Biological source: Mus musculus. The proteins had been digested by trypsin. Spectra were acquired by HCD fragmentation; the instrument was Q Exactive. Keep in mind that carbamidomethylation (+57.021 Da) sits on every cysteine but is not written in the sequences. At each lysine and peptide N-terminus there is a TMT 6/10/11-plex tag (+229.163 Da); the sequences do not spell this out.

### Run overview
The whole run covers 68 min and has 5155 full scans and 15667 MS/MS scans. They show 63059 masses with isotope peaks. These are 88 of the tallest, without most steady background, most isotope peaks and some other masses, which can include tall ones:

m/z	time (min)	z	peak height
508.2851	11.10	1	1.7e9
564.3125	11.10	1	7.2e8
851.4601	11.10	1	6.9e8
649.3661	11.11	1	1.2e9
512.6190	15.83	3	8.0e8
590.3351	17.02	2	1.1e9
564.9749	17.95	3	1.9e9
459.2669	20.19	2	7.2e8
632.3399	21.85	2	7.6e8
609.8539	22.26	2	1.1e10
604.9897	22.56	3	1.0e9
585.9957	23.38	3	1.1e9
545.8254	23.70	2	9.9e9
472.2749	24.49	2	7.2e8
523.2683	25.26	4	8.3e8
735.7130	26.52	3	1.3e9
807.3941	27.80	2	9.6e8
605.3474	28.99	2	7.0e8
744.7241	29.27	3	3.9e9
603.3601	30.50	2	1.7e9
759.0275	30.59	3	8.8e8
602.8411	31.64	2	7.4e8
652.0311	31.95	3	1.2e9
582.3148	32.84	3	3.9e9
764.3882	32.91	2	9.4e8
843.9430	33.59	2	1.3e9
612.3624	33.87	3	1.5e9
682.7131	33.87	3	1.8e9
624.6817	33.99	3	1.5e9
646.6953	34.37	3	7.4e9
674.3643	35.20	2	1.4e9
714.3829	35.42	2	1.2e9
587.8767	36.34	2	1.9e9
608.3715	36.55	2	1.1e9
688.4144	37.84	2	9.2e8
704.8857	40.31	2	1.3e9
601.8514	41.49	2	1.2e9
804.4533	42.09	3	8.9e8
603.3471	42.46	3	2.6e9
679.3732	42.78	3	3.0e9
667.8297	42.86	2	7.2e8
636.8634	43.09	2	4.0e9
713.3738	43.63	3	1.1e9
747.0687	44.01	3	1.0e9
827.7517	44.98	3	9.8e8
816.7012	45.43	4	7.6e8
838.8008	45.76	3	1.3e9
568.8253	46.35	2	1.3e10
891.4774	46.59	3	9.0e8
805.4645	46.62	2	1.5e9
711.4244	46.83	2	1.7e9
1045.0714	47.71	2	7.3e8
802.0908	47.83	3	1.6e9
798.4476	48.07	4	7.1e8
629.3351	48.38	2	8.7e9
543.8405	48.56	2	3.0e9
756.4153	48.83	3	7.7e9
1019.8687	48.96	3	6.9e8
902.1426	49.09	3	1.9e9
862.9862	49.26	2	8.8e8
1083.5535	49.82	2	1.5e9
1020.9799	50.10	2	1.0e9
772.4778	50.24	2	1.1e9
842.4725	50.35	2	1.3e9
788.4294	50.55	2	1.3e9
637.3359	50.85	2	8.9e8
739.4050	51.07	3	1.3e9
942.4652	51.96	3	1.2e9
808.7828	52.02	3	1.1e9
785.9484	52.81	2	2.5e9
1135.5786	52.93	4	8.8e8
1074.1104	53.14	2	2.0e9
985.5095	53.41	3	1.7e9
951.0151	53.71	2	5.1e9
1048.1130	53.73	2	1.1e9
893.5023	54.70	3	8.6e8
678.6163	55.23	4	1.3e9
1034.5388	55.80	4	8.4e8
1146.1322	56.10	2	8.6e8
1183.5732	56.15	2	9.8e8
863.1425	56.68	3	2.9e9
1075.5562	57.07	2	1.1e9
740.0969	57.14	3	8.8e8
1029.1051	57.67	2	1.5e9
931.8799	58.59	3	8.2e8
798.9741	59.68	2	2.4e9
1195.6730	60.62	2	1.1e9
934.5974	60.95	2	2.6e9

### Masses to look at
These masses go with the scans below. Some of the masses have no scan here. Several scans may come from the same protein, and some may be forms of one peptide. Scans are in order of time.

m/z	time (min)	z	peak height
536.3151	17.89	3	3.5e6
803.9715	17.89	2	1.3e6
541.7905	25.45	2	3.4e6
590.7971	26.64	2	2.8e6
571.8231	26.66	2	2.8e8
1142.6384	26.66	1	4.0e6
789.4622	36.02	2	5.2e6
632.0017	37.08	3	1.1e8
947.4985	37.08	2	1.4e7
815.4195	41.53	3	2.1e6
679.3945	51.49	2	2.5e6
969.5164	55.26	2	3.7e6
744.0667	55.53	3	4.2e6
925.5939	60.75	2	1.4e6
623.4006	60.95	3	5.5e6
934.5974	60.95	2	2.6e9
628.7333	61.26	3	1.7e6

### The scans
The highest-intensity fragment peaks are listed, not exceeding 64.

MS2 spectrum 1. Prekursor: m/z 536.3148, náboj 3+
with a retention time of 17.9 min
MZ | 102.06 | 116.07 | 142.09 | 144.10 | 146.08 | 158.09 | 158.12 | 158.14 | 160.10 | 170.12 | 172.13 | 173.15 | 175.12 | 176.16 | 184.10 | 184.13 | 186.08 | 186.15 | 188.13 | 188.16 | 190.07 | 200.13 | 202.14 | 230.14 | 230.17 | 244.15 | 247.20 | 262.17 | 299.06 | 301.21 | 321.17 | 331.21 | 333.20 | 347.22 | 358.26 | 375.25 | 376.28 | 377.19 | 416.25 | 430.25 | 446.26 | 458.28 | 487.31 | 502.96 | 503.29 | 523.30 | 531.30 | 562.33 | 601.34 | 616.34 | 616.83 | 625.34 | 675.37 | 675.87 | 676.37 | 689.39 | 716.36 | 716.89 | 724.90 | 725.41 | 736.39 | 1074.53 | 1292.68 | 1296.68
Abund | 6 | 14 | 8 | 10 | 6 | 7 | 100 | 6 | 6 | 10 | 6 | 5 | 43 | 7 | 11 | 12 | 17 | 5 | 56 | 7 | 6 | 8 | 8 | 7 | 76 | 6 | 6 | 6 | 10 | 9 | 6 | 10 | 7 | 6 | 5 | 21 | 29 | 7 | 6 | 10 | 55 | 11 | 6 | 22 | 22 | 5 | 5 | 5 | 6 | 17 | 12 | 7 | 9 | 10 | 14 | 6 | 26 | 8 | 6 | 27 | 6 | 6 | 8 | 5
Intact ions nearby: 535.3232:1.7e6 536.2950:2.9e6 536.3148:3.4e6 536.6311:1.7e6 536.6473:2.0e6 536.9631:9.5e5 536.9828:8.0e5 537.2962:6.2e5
Top candidate: AEEKEADK
Posterior probability: 0.90
Not ruled out: n/a
Fragment matches:
102.06  immonium E
230.17  cleaved tag
301.21  b1
358.26  y1-H2O
376.28  y1
430.25  b2
523.30  b5^2
531.30  a3

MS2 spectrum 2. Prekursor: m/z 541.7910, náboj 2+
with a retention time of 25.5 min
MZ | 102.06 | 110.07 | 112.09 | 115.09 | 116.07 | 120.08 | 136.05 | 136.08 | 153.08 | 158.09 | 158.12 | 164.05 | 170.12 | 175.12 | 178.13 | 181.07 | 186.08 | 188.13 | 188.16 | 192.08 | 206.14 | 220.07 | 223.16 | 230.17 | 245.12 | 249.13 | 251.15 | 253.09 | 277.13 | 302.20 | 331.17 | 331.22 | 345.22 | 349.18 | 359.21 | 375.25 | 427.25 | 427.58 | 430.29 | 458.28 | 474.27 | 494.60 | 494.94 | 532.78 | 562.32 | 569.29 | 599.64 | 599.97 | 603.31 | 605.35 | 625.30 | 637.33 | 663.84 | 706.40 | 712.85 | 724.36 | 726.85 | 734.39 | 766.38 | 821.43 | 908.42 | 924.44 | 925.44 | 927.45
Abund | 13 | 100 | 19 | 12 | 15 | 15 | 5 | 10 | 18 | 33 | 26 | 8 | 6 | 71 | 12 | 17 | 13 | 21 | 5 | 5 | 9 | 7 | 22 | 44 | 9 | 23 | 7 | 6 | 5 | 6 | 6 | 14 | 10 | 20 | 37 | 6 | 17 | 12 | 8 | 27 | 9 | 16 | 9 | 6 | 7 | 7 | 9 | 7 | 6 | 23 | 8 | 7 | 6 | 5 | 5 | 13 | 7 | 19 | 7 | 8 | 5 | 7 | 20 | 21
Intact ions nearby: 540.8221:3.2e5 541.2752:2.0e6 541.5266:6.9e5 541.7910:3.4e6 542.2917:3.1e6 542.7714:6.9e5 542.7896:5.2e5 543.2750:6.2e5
Top candidate: EVFESSR
Posterior probability: 0.99
Not ruled out: n/a
Fragment matches:
102.06  immonium E
112.09  immonium R-NH3
120.08  immonium F
158.09  y1-NH3
175.12  y1
230.17  cleaved tag
245.12  y2-NH3
331.17  y3-H2O
331.22  a1
349.18  y3
359.21  b1
430.29  a2
458.28  b2
532.78  precursor-H2O^2
605.35  b3
625.30  y5
706.40  a4
724.36  y6
734.39  b4
821.43  b5

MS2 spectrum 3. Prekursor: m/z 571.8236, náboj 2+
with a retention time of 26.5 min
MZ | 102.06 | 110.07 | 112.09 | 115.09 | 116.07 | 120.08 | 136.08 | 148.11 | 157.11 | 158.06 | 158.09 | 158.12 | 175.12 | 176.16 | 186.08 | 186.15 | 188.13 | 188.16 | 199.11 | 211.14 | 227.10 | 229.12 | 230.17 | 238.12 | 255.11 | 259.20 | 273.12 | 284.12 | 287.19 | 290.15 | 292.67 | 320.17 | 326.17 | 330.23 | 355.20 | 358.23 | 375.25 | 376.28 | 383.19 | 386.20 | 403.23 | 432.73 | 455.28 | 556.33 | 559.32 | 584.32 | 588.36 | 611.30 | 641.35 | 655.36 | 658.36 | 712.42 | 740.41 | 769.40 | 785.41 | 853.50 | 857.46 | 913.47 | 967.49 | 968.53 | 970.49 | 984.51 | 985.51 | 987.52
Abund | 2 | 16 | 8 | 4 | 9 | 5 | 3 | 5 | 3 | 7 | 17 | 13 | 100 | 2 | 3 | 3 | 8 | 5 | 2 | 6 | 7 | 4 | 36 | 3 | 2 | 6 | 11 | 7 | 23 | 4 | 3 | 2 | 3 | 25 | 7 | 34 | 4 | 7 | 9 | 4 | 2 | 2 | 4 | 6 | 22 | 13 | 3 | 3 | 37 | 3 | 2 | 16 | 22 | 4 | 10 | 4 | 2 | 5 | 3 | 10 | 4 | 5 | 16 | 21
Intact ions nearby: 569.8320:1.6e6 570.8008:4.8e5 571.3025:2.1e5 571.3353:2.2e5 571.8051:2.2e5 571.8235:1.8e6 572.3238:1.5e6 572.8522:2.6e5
Top candidate: GAPEGVIDR
Posterior probability: 0.99
Not ruled out: n/a
Fragment matches:
102.06  immonium E
112.09  immonium R-NH3
157.11  y1-H2O
158.09  y1-NH3
175.12  y1
199.11  internal PE-CO
227.10  internal PE
229.12  internal ID
230.17  cleaved tag
259.20  a1
273.12  y2-NH3
284.12  internal PEG
287.19  b1
290.15  y2
330.23  a2
358.23  b2
383.19  internal PEGV
386.20  y3-NH3
403.23  y3
455.28  b3
556.33  a4
559.32  y5
584.32  b4
611.30  internal PEGVID
641.35  b5
712.42  a6
740.41  b6
785.41  y7
853.50  b7
968.53  b8

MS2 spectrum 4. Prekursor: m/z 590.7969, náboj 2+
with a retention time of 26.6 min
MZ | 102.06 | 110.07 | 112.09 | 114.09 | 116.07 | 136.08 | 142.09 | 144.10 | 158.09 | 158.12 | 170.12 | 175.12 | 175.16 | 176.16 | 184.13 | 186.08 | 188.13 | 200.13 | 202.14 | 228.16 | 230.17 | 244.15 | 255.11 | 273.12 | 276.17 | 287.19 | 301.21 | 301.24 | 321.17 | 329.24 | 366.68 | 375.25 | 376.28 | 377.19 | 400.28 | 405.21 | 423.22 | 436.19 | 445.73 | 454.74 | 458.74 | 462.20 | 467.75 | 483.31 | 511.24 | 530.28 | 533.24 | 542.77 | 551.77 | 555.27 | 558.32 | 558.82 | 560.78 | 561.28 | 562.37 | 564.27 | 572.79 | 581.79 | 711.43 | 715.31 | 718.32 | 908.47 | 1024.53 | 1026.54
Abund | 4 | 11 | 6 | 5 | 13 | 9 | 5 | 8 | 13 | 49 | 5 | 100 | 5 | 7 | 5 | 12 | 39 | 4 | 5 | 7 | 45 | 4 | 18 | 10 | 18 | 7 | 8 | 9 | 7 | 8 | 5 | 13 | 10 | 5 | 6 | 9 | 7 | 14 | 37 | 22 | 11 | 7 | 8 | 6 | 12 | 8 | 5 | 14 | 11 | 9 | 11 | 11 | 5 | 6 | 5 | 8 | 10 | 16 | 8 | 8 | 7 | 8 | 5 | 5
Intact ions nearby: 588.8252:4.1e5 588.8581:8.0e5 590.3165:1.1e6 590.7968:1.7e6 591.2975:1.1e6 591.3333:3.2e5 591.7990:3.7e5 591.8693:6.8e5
Top candidate: GAPEGVIDR + a calcium ion in place of two protons (+37.947 Da) (site open)
Posterior probability: 0.25
Not ruled out: n/a
Fragment matches:
112.09  immonium R-NH3
158.09  y1-NH3
175.12  y1
230.17  cleaved tag
273.12  y2-NH3
287.19  b1
581.79  precursor-H2O^2

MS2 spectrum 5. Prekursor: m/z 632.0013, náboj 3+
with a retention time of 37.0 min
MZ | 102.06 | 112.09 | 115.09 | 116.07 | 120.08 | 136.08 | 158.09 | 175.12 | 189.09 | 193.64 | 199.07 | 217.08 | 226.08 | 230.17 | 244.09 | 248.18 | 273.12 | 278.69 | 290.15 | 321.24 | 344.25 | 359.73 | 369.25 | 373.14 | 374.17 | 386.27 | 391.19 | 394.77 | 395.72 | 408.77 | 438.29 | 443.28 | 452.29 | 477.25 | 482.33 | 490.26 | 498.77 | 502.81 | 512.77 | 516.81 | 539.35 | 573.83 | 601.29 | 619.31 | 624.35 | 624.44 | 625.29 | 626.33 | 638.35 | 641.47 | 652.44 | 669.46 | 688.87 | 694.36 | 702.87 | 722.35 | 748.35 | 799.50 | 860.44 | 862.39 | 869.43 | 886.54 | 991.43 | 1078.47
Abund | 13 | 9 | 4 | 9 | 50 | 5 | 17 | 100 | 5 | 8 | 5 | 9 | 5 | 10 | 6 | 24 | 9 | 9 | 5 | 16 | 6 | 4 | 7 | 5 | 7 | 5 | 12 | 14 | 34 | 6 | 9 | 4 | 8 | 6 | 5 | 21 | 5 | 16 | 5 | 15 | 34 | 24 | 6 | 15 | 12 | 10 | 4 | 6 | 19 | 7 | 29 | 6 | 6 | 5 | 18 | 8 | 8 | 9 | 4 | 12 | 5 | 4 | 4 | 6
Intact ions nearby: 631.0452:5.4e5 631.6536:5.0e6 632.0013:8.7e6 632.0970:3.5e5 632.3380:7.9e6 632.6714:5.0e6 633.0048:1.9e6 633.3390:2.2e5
Top candidate: RIGIFSENEEVTDR
Posterior probability: 0.99
Not ruled out: n/a
Fragment matches:
102.06  immonium E
112.09  immonium R-NH3
120.08  immonium F
158.09  y1-NH3
175.12  y1
189.09  internal SE-CO
193.64  b1^2
199.07  internal SE-H2O
217.08  internal SE
226.08  internal EN-H2O
230.17  cleaved tag
244.09  internal EN
273.12  y2-NH3
278.69  b3^2
290.15  y2
373.14  internal ENE
374.17  y3-NH3
386.27  b1
391.19  y3
408.77  b5^2
443.28  b6-H2O^2
452.29  b6^2
482.33  b2-NH3
490.26  y4
516.81  b7^2
539.35  b3-NH3
573.83  b8^2
601.29  y5-H2O
619.31  y5
626.33  precursor-NH3^3
638.35  b9^2
641.47  a4
652.44  b4-NH3
669.46  b4
694.36  b10-NH3^2
702.87  b10^2
748.35  y6
799.50  b5-NH3
860.44  b13^2
862.39  y7
886.54  b6-NH3
991.43  y8
1078.47  y9

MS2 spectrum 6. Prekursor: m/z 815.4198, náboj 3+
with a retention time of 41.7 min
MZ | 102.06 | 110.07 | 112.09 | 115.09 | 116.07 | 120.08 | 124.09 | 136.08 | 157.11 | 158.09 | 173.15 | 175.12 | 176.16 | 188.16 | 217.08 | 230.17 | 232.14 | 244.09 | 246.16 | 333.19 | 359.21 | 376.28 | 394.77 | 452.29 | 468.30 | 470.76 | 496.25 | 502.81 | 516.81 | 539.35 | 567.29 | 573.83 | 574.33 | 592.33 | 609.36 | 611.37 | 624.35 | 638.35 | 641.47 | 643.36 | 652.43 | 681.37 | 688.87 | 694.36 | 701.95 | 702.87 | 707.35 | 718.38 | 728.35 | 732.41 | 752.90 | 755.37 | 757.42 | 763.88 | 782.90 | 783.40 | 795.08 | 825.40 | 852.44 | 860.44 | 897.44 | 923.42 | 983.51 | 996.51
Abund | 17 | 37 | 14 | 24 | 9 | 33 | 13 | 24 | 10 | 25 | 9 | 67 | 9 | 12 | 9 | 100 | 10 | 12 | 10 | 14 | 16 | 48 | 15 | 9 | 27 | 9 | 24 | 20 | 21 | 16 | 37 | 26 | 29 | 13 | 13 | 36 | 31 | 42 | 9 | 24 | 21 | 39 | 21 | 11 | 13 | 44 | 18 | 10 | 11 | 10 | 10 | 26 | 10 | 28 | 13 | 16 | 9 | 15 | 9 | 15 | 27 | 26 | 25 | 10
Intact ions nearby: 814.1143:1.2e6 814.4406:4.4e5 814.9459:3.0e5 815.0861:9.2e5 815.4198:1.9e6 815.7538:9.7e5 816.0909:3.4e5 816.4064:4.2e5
Top candidate: RIGIFSENEEVTDRAYTGR at M+2
Posterior probability: 0.85
Not ruled out: n/a
Fragment matches:
102.06  immonium E
112.09  immonium R-NH3
120.08  immonium F
136.08  immonium Y
157.11  y1-H2O
158.09  y1-NH3
175.12  y1
230.17  cleaved tag
232.14  y2
333.19  y3
452.29  b6^2
496.25  y4
516.81  b7^2
539.35  b3-NH3
567.29  y5
573.83  b8^2
574.33  b8^2+i
638.35  b9^2
652.43  b4-NH3
694.36  b10-NH3^2
702.87  b10^2
860.44  b13^2

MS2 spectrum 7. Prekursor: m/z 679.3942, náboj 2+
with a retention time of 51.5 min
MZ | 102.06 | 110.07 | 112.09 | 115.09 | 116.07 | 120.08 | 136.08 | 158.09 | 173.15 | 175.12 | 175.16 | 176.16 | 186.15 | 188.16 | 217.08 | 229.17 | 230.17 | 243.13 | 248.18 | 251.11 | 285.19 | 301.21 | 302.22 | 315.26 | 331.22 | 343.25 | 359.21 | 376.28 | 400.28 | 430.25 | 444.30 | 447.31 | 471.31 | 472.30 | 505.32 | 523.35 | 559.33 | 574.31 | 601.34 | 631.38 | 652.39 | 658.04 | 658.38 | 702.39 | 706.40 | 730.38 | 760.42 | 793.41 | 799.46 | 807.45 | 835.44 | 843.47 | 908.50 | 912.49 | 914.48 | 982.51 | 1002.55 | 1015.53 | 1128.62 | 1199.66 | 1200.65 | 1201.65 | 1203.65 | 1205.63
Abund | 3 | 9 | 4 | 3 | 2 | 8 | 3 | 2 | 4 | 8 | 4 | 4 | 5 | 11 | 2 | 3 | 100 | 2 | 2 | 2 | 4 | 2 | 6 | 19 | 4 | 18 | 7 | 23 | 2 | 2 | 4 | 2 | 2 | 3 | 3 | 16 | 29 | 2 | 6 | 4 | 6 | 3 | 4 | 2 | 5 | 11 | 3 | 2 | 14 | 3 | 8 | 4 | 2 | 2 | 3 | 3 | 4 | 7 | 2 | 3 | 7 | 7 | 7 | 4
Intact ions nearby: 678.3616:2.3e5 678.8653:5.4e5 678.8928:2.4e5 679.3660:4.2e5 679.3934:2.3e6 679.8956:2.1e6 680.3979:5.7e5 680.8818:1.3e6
Top candidate: ITDFEFK
Posterior probability: 0.99
Not ruled out: n/a
Fragment matches:
102.06  immonium E
120.08  immonium F
230.17  cleaved tag
315.26  a1
343.25  b1
376.28  y1
444.30  b2
523.35  y2
559.33  b3
652.39  y3
706.40  b4
799.46  y4
807.45  a5
835.44  b5
914.48  y5
982.51  b6
1015.53  y6

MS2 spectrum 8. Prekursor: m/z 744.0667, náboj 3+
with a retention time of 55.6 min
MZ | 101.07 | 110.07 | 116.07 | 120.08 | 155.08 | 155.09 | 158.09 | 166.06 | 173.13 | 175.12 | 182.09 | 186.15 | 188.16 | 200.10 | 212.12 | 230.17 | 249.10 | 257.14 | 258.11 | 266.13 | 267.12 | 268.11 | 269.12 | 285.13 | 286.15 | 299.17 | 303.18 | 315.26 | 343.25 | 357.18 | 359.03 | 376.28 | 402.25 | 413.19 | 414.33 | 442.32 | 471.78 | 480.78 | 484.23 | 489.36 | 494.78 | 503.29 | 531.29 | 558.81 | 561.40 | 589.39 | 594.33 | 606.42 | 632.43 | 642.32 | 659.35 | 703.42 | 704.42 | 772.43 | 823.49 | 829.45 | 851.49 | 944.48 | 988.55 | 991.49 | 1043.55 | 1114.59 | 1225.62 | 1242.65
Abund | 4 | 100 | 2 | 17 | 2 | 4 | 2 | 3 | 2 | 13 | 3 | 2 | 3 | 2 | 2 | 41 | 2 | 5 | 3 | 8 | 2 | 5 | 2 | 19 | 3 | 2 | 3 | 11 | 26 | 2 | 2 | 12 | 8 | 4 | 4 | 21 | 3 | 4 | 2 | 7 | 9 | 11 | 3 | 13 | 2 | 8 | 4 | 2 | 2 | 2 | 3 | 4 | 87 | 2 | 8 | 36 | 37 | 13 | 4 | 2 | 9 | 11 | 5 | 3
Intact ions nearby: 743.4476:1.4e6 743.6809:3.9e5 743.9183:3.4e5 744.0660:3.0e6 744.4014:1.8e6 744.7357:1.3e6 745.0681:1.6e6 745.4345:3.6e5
Top candidate: LVFDFHQAVDGLQEVQR
Posterior probability: 0.99
Not ruled out: n/a
Fragment matches:
101.07  immonium Q
110.07  immonium H
120.08  immonium F
158.09  y1-NH3
175.12  y1
200.10  internal QA
230.17  cleaved tag
257.14  y4-H2O^2
258.11  internal QE
266.13  internal HQ
285.13  internal FH
286.15  y2-NH3
299.17  internal QAV
303.18  y2
315.26  a1
343.25  b1
357.18  internal QEV
402.25  y3
413.19  internal FHQ
414.33  a2
442.32  b2
484.23  internal FHQA
494.78  b6^2
531.29  y4
558.81  b7^2
561.40  a3
589.39  b3
594.33  b8^2
642.32  y5-NH3
659.35  y5
704.42  b4
772.43  y6
823.49  a5
829.45  y7
851.49  b5
944.48  y8
988.55  b6
1043.55  y9
1114.59  y10
1225.62  y11-NH3
1242.65  y11

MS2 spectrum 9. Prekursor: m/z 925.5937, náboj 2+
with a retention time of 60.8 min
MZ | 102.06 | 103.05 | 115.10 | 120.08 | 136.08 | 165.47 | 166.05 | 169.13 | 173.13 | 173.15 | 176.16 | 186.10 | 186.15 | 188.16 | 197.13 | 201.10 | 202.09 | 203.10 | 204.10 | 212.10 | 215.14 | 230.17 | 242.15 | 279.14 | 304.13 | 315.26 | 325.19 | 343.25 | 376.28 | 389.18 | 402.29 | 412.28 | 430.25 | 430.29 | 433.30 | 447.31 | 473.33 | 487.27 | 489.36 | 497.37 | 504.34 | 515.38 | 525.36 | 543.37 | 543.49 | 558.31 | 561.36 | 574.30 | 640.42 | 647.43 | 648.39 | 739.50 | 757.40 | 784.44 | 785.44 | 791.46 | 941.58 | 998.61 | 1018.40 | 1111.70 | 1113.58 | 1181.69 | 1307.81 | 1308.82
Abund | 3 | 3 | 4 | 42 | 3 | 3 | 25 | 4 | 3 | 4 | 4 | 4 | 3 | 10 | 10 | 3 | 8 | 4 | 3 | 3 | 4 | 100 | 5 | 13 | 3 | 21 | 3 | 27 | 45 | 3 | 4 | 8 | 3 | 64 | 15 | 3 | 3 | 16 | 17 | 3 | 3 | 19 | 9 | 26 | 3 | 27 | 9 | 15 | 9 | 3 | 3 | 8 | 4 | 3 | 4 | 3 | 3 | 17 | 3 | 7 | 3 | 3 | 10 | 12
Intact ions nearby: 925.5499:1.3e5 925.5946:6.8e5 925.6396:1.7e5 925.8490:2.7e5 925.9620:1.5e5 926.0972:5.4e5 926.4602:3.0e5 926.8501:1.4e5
Top candidate: ISLPVIGLD[Dehydrated]ELLK
Posterior probability: 0.75
Not ruled out: ISLPVIGLDE[Dehydrated]LLK (0.10)
The fragments leave the site open.
Fragment matches (top candidate):
169.13  internal PV-CO
197.13  internal PV
230.17  cleaved tag
315.26  a1
343.25  b1
376.28  y1
402.29  a2
412.28  b2-H2O
430.29  b2
489.36  y2
515.38  a3
525.36  b3-H2O
543.37  b3
640.42  b4
739.50  b5
941.58  y6
998.61  y7
1111.70  y8
1307.81  y10
1308.82  y10+i

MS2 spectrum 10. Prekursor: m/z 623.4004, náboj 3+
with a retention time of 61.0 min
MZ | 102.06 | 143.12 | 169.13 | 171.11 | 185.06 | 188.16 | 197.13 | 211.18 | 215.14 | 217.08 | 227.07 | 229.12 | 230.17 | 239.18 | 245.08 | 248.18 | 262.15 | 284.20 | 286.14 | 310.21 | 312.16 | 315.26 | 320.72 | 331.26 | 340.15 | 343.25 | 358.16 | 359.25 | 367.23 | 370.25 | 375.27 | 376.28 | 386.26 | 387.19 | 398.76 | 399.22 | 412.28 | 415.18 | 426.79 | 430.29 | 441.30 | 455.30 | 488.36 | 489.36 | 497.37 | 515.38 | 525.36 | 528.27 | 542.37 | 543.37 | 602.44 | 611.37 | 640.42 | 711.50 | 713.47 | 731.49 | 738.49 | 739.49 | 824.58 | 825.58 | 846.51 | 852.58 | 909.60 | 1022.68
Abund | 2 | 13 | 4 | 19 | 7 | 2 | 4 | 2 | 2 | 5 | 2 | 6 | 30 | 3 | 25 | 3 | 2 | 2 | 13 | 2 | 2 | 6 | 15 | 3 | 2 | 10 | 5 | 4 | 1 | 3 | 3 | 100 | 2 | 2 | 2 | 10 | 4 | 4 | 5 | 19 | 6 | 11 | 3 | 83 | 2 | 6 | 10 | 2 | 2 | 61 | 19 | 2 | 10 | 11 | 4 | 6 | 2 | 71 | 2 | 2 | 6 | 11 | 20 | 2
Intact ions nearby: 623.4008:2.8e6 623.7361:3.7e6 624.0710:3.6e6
Top candidate: ISLPVIGLDELLK
Posterior probability: 0.99
Not ruled out: n/a
Fragment matches:
102.06  immonium E
143.12  internal IG-CO
169.13  internal PV-CO
171.11  internal IG
197.13  internal PV
217.08  internal DE-CO
227.07  internal DE-H2O
229.12  internal LD
230.17  cleaved tag
245.08  internal DE
284.20  internal IGL
286.14  internal GLD
310.21  internal LPV
315.26  a1
340.15  internal LDE-H2O
343.25  b1
358.16  internal LDE
359.25  y1-NH3
367.23  internal PVIG
376.28  y1
399.22  internal IGLD
412.28  b2-H2O
415.18  internal GLDE
430.29  b2
489.36  y2
515.38  a3
525.36  b3-H2O
543.37  b3
602.44  y3
640.42  b4
711.50  a5
713.47  y4-H2O
731.49  y4
739.49  b5
824.58  a6
825.58  a6+i
846.51  y5
852.58  b6
909.60  b7
1022.68  b8

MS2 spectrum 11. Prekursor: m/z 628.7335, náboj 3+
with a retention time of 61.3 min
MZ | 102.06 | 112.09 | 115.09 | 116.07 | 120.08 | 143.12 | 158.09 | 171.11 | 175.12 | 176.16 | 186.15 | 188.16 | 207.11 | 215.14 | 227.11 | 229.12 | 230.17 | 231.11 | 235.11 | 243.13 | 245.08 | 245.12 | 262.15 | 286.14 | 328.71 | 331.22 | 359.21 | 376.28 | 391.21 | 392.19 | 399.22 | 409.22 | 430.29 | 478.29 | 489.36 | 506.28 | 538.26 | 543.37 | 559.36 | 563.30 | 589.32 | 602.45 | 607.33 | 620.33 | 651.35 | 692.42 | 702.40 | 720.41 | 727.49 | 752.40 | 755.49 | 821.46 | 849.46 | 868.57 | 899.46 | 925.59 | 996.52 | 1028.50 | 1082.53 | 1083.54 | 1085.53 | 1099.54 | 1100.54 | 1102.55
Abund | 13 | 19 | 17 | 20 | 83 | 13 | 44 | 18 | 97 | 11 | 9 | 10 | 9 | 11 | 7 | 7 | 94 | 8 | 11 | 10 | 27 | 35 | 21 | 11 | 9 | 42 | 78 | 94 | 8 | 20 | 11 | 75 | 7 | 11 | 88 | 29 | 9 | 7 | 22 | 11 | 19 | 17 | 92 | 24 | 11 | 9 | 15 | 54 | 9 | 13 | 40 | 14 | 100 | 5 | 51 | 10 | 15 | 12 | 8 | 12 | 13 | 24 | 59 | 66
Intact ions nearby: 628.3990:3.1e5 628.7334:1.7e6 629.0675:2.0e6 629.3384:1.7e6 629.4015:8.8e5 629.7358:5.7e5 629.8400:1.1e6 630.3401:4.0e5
Top candidate: ISLP[Oxidation]VIGLDELLK
Posterior probability: 0.35
Not ruled out: n/a
Fragment matches:
102.06  immonium E
230.17  cleaved tag
376.28  y1
430.29  b2
489.36  y2
543.37  b3
602.45  y3
727.49  a5
755.49  b5
868.57  b6
925.59  b7

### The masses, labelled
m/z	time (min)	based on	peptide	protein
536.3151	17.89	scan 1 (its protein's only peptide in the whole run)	AEEKEADK	Basp1 (rests on one peptide)
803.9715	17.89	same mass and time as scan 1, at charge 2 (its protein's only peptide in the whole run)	AEEKEADK	Basp1 (rests on one peptide)
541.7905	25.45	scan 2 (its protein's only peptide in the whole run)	EVFESSR	Uggt1 (rests on one peptide)
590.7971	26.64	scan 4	GAPEGVIDR with a calcium ion in place of two protons (+37.947 Da); the site is not settled (only a guess)	Atp2a1 (or a close relative), if the peptide is right
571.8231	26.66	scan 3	GAPEGVIDR	Atp2a1 (or a close relative)
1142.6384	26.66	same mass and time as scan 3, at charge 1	GAPEGVIDR	Atp2a1 (or a close relative)
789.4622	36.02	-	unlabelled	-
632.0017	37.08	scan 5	RIGIFSENEEVTDR	Atp2a1
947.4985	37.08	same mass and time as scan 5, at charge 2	RIGIFSENEEVTDR	Atp2a1
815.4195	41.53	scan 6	RIGIFSENEEVTDRAYTGR at M+2	Atp2a1
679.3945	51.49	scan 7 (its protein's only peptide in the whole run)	ITDFEFK	Mob2 (rests on one peptide)
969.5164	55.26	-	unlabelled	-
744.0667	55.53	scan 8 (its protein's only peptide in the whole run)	LVFDFHQAVDGLQEVQR	Adss1 (rests on one peptide)
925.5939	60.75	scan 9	ISLPVIGLD[Dehydrated]ELLK (site uncertain)	Atp2a1
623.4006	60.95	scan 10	ISLPVIGLDELLK	Atp2a1
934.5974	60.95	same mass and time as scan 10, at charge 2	ISLPVIGLDELLK	Atp2a1
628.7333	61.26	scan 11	ISLP[Oxidation]VIGLDELLK (only a guess)	Atp2a1, if the peptide is right

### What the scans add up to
- Scans 3, 5, 6, 9 and 10: 4 peptides of Sarcoplasmic/endoplasmic reticulum calcium ATPase 1 (Atp2a1, Q8R429). These scans cover residues 516-524, 638-656 and 973-985 of its 994 residues. 1 of the peptides could also come from a close relative. Scans 4 and 11 may belong here too.